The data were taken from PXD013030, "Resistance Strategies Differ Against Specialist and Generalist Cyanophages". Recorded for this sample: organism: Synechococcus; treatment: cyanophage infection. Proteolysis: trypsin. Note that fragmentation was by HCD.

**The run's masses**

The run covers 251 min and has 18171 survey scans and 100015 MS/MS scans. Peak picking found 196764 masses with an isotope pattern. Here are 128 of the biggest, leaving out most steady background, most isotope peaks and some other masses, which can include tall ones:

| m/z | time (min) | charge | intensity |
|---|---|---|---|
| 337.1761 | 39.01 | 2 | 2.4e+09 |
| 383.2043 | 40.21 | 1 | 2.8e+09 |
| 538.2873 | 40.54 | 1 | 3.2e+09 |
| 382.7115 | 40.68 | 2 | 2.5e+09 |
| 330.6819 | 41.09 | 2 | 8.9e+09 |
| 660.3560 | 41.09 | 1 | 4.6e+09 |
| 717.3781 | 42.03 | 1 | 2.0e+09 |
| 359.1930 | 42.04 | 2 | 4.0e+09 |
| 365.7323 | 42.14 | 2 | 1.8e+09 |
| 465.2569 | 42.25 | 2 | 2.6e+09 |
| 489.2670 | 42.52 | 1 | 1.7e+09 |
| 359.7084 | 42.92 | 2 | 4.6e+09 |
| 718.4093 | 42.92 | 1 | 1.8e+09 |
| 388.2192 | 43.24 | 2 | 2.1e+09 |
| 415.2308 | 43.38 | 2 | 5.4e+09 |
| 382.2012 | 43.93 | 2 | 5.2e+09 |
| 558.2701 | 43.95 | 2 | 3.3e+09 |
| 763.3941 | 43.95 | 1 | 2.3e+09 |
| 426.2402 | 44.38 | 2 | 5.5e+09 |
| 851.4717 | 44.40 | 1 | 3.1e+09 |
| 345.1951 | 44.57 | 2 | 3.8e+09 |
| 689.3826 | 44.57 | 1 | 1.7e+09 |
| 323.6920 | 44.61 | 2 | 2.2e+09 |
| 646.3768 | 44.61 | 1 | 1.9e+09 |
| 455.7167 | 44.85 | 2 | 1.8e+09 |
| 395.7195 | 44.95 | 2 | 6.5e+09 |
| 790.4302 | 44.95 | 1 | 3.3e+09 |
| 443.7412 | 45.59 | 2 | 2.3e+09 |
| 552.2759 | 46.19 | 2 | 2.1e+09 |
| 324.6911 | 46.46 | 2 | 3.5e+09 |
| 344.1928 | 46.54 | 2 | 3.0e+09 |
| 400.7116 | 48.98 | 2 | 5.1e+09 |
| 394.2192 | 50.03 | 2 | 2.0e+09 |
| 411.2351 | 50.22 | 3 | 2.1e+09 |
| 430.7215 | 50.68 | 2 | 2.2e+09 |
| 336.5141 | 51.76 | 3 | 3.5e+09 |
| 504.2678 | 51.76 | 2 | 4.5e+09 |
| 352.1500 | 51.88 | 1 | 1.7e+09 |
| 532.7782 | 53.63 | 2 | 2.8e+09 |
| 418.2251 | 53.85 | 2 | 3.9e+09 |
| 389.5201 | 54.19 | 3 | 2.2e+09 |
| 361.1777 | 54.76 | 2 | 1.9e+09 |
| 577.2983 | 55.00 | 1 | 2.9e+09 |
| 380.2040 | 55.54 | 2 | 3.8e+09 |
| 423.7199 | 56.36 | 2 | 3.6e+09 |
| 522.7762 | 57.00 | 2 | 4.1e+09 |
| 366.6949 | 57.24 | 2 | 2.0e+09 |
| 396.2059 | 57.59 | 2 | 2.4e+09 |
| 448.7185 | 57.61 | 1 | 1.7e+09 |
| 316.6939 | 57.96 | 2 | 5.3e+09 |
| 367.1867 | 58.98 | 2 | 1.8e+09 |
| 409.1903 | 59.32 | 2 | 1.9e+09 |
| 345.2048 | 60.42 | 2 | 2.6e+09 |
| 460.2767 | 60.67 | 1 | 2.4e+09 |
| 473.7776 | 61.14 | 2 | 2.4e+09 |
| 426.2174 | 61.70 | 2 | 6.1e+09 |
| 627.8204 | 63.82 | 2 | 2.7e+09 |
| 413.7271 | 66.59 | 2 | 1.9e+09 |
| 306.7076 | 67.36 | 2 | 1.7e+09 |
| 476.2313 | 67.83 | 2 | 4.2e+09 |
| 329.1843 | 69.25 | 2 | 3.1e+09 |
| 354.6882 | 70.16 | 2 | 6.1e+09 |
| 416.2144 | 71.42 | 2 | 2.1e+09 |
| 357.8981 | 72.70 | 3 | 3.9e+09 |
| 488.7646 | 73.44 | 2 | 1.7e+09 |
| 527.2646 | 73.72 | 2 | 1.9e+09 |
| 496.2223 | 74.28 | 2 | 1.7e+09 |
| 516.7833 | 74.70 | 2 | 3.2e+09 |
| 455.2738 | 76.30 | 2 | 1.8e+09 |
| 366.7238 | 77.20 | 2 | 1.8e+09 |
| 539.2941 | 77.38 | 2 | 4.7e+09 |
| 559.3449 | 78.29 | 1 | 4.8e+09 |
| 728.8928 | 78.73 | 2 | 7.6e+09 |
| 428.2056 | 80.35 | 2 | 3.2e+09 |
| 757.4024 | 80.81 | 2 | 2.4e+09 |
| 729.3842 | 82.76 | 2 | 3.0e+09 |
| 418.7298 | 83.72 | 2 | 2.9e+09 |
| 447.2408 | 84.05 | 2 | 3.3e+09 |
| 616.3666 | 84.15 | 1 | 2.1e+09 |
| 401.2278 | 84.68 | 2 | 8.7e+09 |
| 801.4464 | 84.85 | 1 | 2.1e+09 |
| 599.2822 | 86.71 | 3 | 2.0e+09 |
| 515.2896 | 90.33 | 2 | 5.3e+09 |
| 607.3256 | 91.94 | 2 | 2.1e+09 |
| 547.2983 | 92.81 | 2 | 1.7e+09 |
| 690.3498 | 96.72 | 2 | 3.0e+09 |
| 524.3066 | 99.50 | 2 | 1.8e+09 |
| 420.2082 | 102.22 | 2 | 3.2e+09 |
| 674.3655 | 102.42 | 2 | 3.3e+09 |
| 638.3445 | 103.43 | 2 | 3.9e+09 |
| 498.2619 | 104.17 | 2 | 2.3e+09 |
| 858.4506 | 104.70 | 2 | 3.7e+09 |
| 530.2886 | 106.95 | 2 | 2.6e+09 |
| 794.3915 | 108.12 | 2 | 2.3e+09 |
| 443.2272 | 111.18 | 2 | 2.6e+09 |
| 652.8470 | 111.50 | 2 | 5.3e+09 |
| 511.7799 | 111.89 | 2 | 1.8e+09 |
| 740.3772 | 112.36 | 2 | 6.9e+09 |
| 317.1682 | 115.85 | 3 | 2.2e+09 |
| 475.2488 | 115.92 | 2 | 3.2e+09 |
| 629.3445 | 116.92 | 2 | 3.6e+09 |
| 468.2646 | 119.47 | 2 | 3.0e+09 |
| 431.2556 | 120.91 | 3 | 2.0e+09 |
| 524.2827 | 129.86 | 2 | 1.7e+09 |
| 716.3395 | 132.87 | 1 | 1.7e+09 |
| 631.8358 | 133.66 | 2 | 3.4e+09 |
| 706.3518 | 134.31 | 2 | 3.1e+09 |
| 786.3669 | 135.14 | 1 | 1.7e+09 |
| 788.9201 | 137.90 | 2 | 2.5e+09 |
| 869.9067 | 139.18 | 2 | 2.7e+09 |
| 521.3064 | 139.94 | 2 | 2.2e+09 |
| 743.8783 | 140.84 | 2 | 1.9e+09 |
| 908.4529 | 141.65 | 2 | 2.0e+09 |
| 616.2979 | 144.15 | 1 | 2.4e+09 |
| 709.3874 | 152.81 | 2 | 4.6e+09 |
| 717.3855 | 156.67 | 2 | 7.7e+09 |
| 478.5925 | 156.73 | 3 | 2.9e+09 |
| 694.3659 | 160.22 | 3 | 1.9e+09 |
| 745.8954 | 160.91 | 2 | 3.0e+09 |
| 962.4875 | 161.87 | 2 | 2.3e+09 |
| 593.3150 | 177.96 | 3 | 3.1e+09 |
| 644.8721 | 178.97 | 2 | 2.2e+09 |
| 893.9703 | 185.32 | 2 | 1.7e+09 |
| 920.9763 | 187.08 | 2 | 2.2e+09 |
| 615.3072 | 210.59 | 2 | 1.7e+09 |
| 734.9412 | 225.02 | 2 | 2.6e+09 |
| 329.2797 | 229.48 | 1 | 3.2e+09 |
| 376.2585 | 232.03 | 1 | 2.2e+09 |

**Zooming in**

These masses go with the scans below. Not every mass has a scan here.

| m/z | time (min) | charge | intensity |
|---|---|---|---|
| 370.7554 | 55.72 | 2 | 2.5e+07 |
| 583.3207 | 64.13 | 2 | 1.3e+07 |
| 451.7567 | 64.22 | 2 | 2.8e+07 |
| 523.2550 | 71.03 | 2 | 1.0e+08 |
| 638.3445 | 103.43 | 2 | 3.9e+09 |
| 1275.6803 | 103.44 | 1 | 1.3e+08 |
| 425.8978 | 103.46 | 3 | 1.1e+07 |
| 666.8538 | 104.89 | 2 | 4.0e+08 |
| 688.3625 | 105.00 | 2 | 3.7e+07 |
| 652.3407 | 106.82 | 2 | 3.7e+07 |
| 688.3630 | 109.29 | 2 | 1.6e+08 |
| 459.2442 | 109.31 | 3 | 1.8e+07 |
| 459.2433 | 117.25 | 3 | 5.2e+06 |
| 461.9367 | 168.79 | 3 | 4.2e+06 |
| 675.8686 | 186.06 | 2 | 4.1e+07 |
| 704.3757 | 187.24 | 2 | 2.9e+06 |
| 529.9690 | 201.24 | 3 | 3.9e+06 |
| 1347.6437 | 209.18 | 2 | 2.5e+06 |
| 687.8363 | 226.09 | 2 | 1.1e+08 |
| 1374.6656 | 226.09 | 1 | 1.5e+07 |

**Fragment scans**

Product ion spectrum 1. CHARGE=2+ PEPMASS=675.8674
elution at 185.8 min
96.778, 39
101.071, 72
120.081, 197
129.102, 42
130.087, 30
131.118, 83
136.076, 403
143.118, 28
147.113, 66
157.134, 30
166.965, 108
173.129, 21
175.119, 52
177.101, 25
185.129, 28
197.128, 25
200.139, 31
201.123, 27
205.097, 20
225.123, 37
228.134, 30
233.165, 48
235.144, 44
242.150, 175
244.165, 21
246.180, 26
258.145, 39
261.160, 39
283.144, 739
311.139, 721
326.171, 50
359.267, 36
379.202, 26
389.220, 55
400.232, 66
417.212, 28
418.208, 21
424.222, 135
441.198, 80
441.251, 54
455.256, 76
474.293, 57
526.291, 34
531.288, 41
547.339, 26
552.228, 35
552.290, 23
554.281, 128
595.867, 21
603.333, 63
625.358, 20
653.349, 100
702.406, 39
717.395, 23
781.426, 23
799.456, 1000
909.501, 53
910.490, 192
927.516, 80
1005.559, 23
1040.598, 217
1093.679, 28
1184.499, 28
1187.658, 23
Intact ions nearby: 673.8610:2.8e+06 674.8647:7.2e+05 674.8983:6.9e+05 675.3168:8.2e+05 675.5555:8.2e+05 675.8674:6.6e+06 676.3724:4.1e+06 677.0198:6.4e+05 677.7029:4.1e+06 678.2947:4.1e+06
First choice: YFLQPVEDLVK
ID confidence: 0.99
Fragment annotation: 147.113 y1+, 246.180 y2+, 359.267 y3+, 474.293 y4+, 603.333 y5+, 702.406 y6+, 799.456 y7+, 400.232 y7++, 927.516 y8+, 1040.598 y9+, 1187.658 y10+, 311.139 b2+, 424.222 b3+, 129.102 y1-H2O+, 130.087 y1-NH3+, 909.501 y8-H2O+, 910.490 y8-NH3+, 455.256 y8-H2O++, 283.144 a2+, 197.128 internal-PV, 233.165 internal-FL-CO, 242.150 internal-LQ, 261.160 internal-FL, 326.171 internal-PVE, 389.220 internal-FLQ, 441.198 internal-PVED, 554.281 internal-PVEDL, 653.349 internal-PVEDLV, 101.071 immonium Q, 120.081 immonium F, 136.076 immonium Y

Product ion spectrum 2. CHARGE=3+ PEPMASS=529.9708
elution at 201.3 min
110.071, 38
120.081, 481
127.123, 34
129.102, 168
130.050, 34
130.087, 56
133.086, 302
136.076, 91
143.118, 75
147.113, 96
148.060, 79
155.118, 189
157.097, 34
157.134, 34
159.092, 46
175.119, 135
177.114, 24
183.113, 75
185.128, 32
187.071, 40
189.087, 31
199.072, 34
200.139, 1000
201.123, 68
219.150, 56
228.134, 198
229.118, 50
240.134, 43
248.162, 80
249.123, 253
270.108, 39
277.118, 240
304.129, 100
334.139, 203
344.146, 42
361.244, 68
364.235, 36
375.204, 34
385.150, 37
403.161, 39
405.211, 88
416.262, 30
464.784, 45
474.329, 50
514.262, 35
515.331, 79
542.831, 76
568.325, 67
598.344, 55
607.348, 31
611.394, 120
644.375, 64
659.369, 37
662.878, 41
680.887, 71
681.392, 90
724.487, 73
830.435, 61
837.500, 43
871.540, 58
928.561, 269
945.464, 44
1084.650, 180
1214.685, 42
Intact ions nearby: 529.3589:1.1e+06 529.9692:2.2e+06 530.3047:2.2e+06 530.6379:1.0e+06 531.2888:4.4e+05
First choice: (+57.02)-AVFEGVGFIHLLTK
ID confidence: 0.65
Next best: something else 0.35
Fragment annotation: 147.113 y1+, 248.162 y2+, 361.244 y3+, 474.329 y4+, 611.394 y5+, 871.540 y7+, 928.561 y8+, 464.784 y8++, 1084.650 y10+, 542.831 y10++, 607.348 y11++, 680.887 y12++, 228.134 b2+, 375.204 b3+, 129.102 y1-H2O+, 130.087 y1-NH3+, 598.344 y11-H2O++, 200.139 a2+, 157.097 internal-GV, 187.071 internal-EG, 249.123 internal-FE-CO, 277.118 internal-FE, 334.139 internal-FEG, 364.235 internal-IHL, 110.071 immonium H, 120.081 immonium F, 681.392 y12++ iso1

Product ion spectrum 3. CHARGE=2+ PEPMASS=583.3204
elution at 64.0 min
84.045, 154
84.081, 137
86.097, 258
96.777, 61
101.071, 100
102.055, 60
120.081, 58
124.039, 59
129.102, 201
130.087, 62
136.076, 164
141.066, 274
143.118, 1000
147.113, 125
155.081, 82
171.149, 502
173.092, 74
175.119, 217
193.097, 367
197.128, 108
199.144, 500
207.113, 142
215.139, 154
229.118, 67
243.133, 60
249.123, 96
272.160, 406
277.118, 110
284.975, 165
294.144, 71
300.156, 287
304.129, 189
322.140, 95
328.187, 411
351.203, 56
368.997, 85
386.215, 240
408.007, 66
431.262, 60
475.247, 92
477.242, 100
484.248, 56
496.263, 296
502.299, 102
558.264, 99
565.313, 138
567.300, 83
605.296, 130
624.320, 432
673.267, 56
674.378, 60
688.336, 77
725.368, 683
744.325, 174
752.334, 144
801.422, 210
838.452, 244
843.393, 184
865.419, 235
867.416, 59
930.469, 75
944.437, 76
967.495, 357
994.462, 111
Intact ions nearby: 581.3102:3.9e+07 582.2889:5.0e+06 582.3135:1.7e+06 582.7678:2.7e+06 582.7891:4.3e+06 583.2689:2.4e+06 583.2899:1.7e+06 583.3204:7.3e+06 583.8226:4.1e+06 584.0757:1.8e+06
First choice: VVEITGAPSHR
ID confidence: 0.99
Fragment annotation: 175.119 y1+, 496.263 y4+, 567.300 y5+, 624.320 y6+, 725.368 y7+, 838.452 y8+, 967.495 y9+, 484.248 y9++, 199.144 b2+, 328.187 b3+, 475.247 y9-H2O++, 171.149 a2+, 272.160 internal-ITG, 84.045 immonium E-H2O, 86.097 immonium L/I, 102.055 immonium E

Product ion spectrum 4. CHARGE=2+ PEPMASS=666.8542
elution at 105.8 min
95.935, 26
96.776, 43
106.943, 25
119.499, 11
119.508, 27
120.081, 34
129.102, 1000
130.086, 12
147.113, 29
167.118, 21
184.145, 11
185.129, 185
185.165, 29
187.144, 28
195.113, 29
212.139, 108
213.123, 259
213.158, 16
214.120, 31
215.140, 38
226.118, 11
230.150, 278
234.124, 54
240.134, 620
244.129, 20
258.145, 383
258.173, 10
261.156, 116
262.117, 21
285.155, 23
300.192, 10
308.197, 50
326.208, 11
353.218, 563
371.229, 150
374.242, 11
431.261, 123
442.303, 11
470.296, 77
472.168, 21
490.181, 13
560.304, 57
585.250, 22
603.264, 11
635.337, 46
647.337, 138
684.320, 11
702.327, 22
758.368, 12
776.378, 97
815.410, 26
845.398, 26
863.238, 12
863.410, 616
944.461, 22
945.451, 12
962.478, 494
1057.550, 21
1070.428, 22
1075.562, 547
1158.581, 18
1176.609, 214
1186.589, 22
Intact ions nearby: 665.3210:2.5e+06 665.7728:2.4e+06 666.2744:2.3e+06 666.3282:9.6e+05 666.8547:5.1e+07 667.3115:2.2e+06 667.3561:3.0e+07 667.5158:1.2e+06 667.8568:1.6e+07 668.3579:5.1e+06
First choice: (+57.02)-VTLVSESEGLNK
ID confidence: 0.75
Next best: something else 0.25
Fragment annotation: 147.113 y1+, 261.156 y2+, 374.242 y3+, 431.261 y4+, 560.304 y5+, 647.337 y6+, 776.378 y7+, 863.410 y8+, 962.478 y9+, 1075.562 y10+, 1176.609 y11+, 258.145 b2+, 371.229 b3+, 470.296 b4+, 1186.589 b11+, 130.086 y1-NH3+, 244.129 y2-NH3+, 758.368 y7-H2O+, 845.398 y8-H2O+, 944.461 y9-H2O+, 945.451 y9-NH3+, 1057.550 y10-H2O+, 240.134 b2-H2O+, 353.218 b3-H2O+, 129.102 a1+, 230.150 a2+, 442.303 a4+, 185.165 internal-LV-CO, 187.144 internal-TL-CO, 213.158 internal-LV, 215.140 internal-TL, 285.155 internal-GLN, 300.192 internal-LVS

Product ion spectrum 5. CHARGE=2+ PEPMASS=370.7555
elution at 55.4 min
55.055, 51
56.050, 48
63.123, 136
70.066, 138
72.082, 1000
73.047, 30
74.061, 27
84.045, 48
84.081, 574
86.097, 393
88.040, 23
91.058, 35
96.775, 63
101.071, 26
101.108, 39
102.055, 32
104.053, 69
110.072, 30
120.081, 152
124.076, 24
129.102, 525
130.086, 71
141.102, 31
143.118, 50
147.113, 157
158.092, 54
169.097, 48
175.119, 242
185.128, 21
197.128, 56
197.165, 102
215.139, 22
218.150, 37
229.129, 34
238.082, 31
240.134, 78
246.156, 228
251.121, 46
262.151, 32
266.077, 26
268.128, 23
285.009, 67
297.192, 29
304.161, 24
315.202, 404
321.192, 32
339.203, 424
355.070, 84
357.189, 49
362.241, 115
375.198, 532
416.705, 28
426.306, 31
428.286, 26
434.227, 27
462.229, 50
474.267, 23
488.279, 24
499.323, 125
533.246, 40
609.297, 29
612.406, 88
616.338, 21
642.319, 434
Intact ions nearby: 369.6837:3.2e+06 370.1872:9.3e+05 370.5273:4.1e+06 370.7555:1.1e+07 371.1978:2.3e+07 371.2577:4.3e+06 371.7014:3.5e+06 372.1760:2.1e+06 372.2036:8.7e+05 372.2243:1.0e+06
First choice: KLPAAIK
ID confidence: 0.40
Next best: something else 0.60
Fragment annotation: 147.113 y1+, 499.323 y5+, 612.406 y6+, 129.102 y1-H2O+, 130.086 y1-NH3+, 197.128 b4-NH3++, 101.108 a1+, 362.241 parent-NH3++, 70.066 immonium P, 84.081 immonium K-NH3, 86.097 immonium L/I

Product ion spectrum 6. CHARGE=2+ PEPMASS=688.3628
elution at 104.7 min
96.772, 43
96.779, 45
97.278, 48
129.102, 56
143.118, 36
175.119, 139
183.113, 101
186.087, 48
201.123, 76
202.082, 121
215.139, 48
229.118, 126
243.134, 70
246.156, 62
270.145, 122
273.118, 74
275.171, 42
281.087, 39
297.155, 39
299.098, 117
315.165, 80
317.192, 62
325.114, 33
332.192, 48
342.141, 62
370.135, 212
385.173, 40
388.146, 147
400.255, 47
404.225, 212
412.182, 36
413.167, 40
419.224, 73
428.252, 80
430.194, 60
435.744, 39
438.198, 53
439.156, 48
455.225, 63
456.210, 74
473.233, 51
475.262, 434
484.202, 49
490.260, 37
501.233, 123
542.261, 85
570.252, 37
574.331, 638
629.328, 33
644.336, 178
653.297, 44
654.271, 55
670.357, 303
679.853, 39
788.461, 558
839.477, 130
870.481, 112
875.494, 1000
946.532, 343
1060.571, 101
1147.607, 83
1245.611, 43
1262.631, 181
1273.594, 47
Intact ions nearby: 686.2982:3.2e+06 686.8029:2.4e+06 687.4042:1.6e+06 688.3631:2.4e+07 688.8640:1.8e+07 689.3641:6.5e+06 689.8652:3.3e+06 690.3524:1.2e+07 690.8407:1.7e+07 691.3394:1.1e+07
First choice: IS(+27.99)SNASTIVASAAR
ID confidence: 0.75
Next best: ISS(+27.99)NASTIVASAAR 0.10
Same sequence; the site is what is uncertain.
Fragment annotation (best match): 175.119 y1+, 246.156 y2+, 317.192 y3+, 404.225 y4+, 475.262 y5+, 574.331 y6+, 788.461 y8+, 875.494 y9+, 946.532 y10+, 1060.571 y11+, 1147.607 y12+, 1262.631 y13+, 229.118 b2+, 430.194 b4+, 501.233 b5+, 1245.611 y13-NH3+, 412.182 b4-H2O+, 413.167 b4-NH3+, 484.202 b5-NH3+, 570.252 b6-H2O+, 201.123 a2+, 473.233 a5+, 679.853 parent-NH3++, 186.087 internal-NA, 202.082 internal-SN, 215.139 internal-TI, 273.118 internal-SNA, 388.146 internal-S(+27.99)SNA

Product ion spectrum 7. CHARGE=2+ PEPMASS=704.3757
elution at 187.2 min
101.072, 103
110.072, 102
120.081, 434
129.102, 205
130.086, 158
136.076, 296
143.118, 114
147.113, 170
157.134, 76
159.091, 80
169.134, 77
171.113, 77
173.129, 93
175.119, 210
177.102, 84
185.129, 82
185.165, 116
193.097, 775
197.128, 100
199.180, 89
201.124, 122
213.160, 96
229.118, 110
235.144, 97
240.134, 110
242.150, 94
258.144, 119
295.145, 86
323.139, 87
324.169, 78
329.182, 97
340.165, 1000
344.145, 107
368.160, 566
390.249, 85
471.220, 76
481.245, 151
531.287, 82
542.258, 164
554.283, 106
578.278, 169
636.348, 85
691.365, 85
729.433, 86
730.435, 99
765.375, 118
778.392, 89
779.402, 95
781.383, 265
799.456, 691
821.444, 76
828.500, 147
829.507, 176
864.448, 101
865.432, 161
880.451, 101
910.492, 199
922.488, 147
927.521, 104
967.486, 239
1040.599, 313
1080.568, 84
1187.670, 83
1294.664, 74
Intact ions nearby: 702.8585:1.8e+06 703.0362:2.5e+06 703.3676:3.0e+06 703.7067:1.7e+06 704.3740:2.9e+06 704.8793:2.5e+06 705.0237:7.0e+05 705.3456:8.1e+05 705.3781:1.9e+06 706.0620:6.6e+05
Compared with scan 1, this peptide measures about 57.02 Da heavier. Shared peaks include scan 1's y1+, y7+, y8+, y9+ and y10+. Moved by the same mass: that scan's b2+ to 368.160, b3+ to 481.245.
First choice: (+57.02)-YFLQPVEDLVK
ID confidence: 0.85
Next best: something else 0.15
Fragment annotation: 147.113 y1+, 799.456 y7+, 927.521 y8+, 1040.599 y9+, 1187.670 y10+, 368.160 b2+, 481.245 b3+, 129.102 y1-H2O+, 130.086 y1-NH3+, 910.492 y8-NH3+, 193.097 a1+, 340.165 a2+, 169.134 internal-PV-CO, 185.165 internal-LV-CO, 197.128 internal-PV, 201.124 internal-VE-CO, 213.160 internal-LV, 229.118 internal-VE, 242.150 internal-LQ, 344.145 internal-VED, 554.283 internal-PVEDL, 101.072 immonium Q, 120.081 immonium F, 136.076 immonium Y

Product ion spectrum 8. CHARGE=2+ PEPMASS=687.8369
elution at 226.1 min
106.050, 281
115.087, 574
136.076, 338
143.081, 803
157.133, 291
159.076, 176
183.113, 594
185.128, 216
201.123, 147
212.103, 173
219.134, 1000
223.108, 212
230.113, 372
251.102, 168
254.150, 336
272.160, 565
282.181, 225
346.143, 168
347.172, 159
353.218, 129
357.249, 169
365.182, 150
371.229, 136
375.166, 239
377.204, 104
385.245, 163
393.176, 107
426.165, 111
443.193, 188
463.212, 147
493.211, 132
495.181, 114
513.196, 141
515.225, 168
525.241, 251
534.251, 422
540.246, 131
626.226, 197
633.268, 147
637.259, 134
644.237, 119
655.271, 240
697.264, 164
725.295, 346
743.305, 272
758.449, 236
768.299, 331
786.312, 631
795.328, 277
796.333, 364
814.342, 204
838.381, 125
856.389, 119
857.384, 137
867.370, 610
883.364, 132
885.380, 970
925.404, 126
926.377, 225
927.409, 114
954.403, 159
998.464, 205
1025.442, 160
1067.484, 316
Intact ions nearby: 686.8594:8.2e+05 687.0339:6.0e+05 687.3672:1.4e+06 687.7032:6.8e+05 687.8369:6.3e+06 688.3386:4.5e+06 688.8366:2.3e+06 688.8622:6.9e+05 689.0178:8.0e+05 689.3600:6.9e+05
First choice: AASYFDMVISAIS
ID confidence: 0.99
Fragment annotation: 106.050 y1+, 219.134 y2+, 377.204 y4+, 143.081 b2+, 230.113 b3+, 393.176 b4+, 540.246 b5+, 655.271 b6+, 786.312 b7+, 885.380 b8+, 998.464 b9+, 201.123 y2-H2O+, 272.160 y3-H2O+, 212.103 b3-H2O+, 375.166 b4-H2O+, 637.259 b6-H2O+, 768.299 b7-H2O+, 867.370 b8-H2O+, 1067.484 b10-H2O+, 115.087 a2+, 365.182 a4+, 857.384 a8+, 157.133 internal-AI-CO, 159.076 internal-AS, 185.128 internal-AI, 223.108 internal-SY-CO, 251.102 internal-SY, 346.143 internal-DMV, 371.229 internal-VISA, 385.245 internal-ISAI, 426.165 internal-YFD, 493.211 internal-FDMV, 513.196 internal-SYFD, 136.076 immonium Y

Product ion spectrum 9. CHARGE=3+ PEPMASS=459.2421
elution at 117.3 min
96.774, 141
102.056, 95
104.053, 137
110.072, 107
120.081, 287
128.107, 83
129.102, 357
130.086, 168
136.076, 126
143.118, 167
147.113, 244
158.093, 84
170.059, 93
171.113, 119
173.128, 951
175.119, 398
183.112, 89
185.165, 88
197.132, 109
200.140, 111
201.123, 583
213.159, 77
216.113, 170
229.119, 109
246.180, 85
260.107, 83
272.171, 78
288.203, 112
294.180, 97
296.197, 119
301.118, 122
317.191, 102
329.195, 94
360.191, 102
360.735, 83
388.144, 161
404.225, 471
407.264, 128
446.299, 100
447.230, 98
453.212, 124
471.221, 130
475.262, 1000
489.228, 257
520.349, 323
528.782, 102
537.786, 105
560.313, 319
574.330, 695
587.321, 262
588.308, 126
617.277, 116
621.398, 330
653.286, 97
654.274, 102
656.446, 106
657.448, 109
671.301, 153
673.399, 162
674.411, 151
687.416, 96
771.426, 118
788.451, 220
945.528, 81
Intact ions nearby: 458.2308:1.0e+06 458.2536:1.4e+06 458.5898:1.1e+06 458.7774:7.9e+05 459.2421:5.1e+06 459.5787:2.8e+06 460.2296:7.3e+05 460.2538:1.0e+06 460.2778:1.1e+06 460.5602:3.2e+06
First choice: ISS(+27.99)NASTIVASAAR
ID confidence: 0.40
Next best: ISSNAS(+27.99)TIVASAAR 0.35; ISSNAST(+27.99)IVASAAR 0.05; something else 0.20
Same sequence; the site is what is uncertain.
Fragment annotation (best match): 175.119 y1+, 317.191 y3+, 404.225 y4+, 475.262 y5+, 574.330 y6+, 687.416 y7+, 588.308 y12++, 201.123 b2+, 158.093 y1-NH3+, 183.112 b2-H2O+, 671.301 b7-H2O+, 173.128 a2+, 143.118 internal-VA-CO, 171.113 internal-VA, 185.165 internal-IV-CO, 213.159 internal-IV, 388.144 internal-SS(+27.99)NA

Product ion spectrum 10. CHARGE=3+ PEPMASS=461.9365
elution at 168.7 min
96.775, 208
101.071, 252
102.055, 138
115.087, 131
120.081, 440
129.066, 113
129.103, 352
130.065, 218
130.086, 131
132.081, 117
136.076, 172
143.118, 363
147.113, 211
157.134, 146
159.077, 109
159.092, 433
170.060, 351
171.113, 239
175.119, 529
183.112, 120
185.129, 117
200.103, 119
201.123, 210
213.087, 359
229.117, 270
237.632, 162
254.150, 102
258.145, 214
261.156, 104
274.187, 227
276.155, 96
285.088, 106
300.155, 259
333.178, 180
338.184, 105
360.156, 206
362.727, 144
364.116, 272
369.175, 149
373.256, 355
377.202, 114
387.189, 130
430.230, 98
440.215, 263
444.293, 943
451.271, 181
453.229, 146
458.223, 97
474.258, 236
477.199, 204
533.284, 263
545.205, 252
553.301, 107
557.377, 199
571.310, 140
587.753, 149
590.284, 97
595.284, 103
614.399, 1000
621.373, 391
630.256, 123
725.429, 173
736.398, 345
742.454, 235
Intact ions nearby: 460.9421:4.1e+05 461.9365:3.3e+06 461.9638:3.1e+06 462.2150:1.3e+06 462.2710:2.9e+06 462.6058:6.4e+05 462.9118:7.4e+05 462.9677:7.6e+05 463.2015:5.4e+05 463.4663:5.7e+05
First choice: LDALSAAQGLAVVR
ID confidence: 0.99
Fragment annotation: 175.119 y1+, 274.187 y2+, 373.256 y3+, 444.293 y4+, 557.377 y5+, 614.399 y6+, 742.454 y7+, 229.117 b2+, 300.155 b3+, 571.310 b6+, 725.429 y7-NH3+, 553.301 b6-H2O+, 201.123 a2+, 387.189 internal-DALS, 101.071 immonium Q

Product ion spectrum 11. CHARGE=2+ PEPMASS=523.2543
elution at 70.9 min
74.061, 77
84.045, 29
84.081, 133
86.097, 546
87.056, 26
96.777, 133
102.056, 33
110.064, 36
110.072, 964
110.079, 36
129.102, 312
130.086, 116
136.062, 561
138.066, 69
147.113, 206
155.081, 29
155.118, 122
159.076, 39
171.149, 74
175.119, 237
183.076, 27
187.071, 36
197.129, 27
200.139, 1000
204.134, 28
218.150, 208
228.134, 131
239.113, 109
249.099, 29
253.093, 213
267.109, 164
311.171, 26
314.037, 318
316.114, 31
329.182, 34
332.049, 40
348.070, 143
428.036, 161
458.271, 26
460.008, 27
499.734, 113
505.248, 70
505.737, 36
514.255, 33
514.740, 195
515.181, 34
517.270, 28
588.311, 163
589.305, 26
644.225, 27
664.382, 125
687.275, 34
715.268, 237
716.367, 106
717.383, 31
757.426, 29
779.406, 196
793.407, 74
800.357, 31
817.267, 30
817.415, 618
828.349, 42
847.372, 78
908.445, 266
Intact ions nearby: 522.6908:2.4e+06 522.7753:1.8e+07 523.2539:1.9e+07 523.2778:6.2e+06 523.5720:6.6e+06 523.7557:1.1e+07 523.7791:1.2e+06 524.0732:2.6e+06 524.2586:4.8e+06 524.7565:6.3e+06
First choice: HDFDEAIAK
ID confidence: 0.90
Fragment annotation: 147.113 y1+, 218.150 y2+, 793.407 y7+, 908.445 y8+, 253.093 b2+, 515.181 b4+, 644.225 b5+, 715.268 b6+, 828.349 b7+, 129.102 y1-H2O+, 130.086 y1-NH3+, 200.139 y2-H2O+, 687.275 a6+, 800.357 a7+, 514.740 parent-NH3++, 316.114 internal-DEA, 84.045 immonium E-H2O, 84.081 immonium K-NH3, 86.097 immonium L/I, 102.056 immonium E, 110.072 immonium H

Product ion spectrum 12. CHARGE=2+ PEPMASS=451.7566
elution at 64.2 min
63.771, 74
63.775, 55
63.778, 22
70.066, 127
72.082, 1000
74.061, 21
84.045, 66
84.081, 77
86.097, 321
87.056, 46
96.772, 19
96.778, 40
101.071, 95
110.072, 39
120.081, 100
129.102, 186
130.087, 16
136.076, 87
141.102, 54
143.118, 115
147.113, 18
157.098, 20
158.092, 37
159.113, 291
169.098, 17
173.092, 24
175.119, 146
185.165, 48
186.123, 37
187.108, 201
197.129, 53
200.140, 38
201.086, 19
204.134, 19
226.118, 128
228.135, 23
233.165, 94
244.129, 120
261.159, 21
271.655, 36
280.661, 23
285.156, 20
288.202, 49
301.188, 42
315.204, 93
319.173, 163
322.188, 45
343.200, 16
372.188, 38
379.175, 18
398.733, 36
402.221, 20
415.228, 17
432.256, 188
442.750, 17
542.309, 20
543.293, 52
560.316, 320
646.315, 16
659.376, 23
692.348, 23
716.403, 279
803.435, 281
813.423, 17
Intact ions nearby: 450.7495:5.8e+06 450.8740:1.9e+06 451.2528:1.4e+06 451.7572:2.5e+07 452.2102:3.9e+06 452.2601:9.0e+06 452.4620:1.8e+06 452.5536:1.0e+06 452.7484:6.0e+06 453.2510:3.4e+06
First choice: VSGVQIGSR
ID confidence: 0.99
Fragment annotation: 175.119 y1+, 319.173 y3+, 432.256 y4+, 560.316 y5+, 280.661 y5++, 659.376 y6+, 716.403 y7+, 803.435 y8+, 402.221 y8++, 187.108 b2+, 244.129 b3+, 343.200 b4+, 158.092 y1-NH3+, 415.228 y4-NH3+, 542.309 y5-H2O+, 543.293 y5-NH3+, 271.655 y5-H2O++, 169.098 b2-H2O+, 226.118 b3-H2O+, 159.113 a2+, 315.204 a4+, 442.750 parent-H2O++, 129.102 internal-GV-CO, 157.098 internal-GV, 200.140 internal-VQ-CO, 228.135 internal-VQ, 285.156 internal-GVQ, 372.188 internal-SGVQ, 72.082 immonium V, 84.045 immonium Q-NH3, 86.097 immonium L/I, 101.071 immonium Q

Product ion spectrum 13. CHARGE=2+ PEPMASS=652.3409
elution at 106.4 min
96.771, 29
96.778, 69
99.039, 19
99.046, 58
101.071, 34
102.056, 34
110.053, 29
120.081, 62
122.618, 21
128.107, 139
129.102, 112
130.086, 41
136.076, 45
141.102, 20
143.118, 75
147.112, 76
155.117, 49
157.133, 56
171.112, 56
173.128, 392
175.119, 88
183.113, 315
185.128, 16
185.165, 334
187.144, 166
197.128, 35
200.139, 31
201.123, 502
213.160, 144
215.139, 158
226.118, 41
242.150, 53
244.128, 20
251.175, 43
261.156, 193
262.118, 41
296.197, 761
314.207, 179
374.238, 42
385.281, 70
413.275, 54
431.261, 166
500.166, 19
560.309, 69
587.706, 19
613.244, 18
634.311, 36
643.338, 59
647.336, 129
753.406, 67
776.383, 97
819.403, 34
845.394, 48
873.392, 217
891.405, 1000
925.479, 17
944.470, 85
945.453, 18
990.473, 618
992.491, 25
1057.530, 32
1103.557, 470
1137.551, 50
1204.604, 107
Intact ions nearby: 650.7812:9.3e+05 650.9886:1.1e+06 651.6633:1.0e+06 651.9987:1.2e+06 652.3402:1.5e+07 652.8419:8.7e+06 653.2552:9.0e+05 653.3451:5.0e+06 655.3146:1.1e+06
First choice: VTLVS(+27.99)ESEGLNK
ID confidence: 0.90
Fragment annotation: 147.112 y1+, 261.156 y2+, 374.238 y3+, 431.261 y4+, 560.309 y5+, 647.336 y6+, 776.383 y7+, 891.405 y8+, 990.473 y9+, 1103.557 y10+, 1204.604 y11+, 201.123 b2+, 314.207 b3+, 413.275 b4+, 129.102 y1-H2O+, 130.086 y1-NH3+, 244.128 y2-NH3+, 873.392 y8-H2O+, 183.113 b2-H2O+, 296.197 b3-H2O+, 173.128 a2+, 385.281 a4+, 643.338 parent-H2O++, 143.118 internal-GL-CO, 171.112 internal-GL, 185.165 internal-LV-CO, 187.144 internal-TL-CO, 197.128 internal-TL-H2O, 213.160 internal-LV, 215.139 internal-TL, 102.056 immonium E

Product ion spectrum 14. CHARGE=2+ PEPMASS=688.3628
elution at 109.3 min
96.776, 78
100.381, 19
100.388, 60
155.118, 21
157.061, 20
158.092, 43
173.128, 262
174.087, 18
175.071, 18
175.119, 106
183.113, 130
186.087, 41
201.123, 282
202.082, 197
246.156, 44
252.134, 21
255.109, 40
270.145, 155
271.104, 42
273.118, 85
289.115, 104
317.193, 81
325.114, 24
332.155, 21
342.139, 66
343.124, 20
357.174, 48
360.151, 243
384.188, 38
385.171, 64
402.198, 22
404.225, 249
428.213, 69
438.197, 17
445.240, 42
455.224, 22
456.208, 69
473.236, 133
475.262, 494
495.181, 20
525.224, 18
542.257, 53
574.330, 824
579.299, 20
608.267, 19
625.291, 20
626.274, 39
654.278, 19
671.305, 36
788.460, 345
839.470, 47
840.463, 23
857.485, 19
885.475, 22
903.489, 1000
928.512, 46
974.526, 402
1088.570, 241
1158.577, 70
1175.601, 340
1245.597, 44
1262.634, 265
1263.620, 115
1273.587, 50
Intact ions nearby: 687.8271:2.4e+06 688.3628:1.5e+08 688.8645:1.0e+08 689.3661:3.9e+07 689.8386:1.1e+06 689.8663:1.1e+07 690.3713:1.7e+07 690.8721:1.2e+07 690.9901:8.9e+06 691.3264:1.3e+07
First choice: ISSNAS(+27.99)TIVASAAR
ID confidence: 0.85
Next best: something else 0.15
Fragment annotation: 175.119 y1+, 246.156 y2+, 317.193 y3+, 404.225 y4+, 475.262 y5+, 574.330 y6+, 788.460 y8+, 903.489 y9+, 974.526 y10+, 1088.570 y11+, 1175.601 y12+, 1262.634 y13+, 201.123 b2+, 402.198 b4+, 473.236 b5+, 158.092 y1-NH3+, 885.475 y9-H2O+, 1158.577 y12-NH3+, 579.299 y12-H2O++, 1245.597 y13-NH3+, 183.113 b2-H2O+, 270.145 b3-H2O+, 384.188 b4-H2O+, 385.171 b4-NH3+, 455.224 b5-H2O+, 456.208 b5-NH3+, 671.305 b7-H2O+, 173.128 a2+, 445.240 a5+, 157.061 internal-SS-H2O, 174.087 internal-SN-CO, 175.071 internal-SS, 186.087 internal-NA, 202.082 internal-SN, 255.109 internal-SNA-H2O, 271.104 internal-SSN-H2O, 273.118 internal-SNA, 289.115 internal-SSN, 360.151 internal-SSNA

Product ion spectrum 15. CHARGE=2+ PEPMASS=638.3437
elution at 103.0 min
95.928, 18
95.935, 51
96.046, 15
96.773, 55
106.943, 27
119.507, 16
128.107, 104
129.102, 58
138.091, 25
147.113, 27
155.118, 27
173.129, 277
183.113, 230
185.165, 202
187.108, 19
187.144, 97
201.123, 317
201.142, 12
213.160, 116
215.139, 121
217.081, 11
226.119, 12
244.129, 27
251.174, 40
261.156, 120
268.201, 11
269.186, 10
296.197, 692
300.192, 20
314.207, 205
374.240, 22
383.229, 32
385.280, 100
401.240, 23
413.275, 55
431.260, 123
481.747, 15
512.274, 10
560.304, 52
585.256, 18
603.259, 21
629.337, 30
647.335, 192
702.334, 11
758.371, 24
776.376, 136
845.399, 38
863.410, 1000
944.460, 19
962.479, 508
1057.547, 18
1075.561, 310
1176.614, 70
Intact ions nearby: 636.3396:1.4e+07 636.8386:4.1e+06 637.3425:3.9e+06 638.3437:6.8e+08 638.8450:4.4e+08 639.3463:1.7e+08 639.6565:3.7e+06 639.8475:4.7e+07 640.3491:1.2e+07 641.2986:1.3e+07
Against scan 13, the neutral mass is about 27.99 Da lighter. Shared peaks include scan 13's b4+, y1+, y2+, y3+, y4+, y5+, y6+ and y7+. Moved by the same mass: scan 13's y8+ to 863.410, y9+ to 962.479, y10+ to 1075.561, y11+ to 1176.614.
First choice: VTLVSESEGLNK
ID confidence: 0.99
Fragment annotation: 147.113 y1+, 261.156 y2+, 374.240 y3+, 431.260 y4+, 560.304 y5+, 647.335 y6+, 776.376 y7+, 863.410 y8+, 962.479 y9+, 481.747 y9++, 1075.561 y10+, 1176.614 y11+, 201.123 b2+, 314.207 b3+, 413.275 b4+, 129.102 y1-H2O+, 244.129 y2-NH3+, 758.371 y7-H2O+, 845.399 y8-H2O+, 944.460 y9-H2O+, 1057.547 y10-H2O+, 183.113 b2-H2O+, 296.197 b3-H2O+, 173.129 a2+, 385.280 a4+, 629.337 parent-H2O++, 185.165 internal-LV-CO, 187.108 internal-VS, 187.144 internal-TL-CO, 213.160 internal-LV, 215.139 internal-TL, 217.081 internal-SE, 300.192 internal-LVS, 401.240 internal-TLVS

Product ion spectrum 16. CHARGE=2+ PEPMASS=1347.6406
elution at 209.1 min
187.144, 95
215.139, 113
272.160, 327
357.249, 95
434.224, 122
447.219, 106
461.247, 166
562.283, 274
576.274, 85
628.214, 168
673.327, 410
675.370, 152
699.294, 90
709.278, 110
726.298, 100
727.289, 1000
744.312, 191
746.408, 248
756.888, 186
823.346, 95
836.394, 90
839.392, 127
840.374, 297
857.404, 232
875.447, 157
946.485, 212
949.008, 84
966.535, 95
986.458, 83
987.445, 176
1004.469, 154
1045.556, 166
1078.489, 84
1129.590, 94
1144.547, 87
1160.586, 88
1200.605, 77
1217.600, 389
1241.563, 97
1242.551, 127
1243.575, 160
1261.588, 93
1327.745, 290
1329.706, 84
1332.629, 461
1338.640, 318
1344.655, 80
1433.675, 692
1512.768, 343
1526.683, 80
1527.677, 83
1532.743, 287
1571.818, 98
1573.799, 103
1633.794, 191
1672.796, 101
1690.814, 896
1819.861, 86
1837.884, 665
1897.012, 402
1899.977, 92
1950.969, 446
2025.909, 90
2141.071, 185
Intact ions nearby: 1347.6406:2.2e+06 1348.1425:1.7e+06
First choice: QTGEDNVLFGTVTN(+0.98)GDVAEAIQDATK
ID confidence: 0.99
Fragment annotation: 434.224 y4+, 562.283 y5+, 675.370 y6+, 746.408 y7+, 875.447 y8+, 946.485 y9+, 1045.556 y10+, 1160.586 y11+, 1217.600 y12+, 1332.629 y13+, 1433.675 y14+, 1532.743 y15+, 1633.794 y16+, 1690.814 y17+, 1837.884 y18+, 1950.969 y19+, 744.312 b7+, 857.404 b8+, 1004.469 b9+, 1672.796 y17-H2O+, 727.289 b7-NH3+, 839.392 b8-H2O+, 840.374 b8-NH3+, 986.458 b9-H2O+, 987.445 b9-NH3+, 1344.655 b13-H2O+, 1338.640 parent-H2O++

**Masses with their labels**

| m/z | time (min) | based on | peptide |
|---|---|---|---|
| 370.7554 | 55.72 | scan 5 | KLPAAIK (only a guess) |
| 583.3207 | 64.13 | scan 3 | VVEITGAPSHR |
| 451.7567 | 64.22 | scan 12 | VSGVQIGSR |
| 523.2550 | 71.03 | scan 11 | HDFDEAIAK |
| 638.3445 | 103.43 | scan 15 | VTLVSESEGLNK |
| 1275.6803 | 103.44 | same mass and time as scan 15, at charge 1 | VTLVSESEGLNK |
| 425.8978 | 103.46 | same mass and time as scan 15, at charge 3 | VTLVSESEGLNK |
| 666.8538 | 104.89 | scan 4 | (+57.02)-VTLVSESEGLNK (uncertain) |
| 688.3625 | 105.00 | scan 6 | IS(+27.99)SNASTIVASAAR (site uncertain) |
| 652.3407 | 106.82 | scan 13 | VTLVS(+27.99)ESEGLNK |
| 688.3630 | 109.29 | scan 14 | ISSNAS(+27.99)TIVASAAR |
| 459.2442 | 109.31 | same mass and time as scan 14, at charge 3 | ISSNAS(+27.99)TIVASAAR |
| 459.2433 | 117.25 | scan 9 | ISS(+27.99)NASTIVASAAR (only a guess) |
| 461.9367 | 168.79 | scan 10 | LDALSAAQGLAVVR |
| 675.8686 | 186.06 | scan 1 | YFLQPVEDLVK |
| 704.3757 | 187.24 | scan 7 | (+57.02)-YFLQPVEDLVK |
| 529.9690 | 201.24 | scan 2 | (+57.02)-AVFEGVGFIHLLTK (uncertain) |
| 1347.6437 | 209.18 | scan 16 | QTGEDNVLFGTVTN(+0.98)GDVAEAIQDATK |
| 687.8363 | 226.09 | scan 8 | AASYFDMVISAIS |
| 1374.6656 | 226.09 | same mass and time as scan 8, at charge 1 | AASYFDMVISAIS |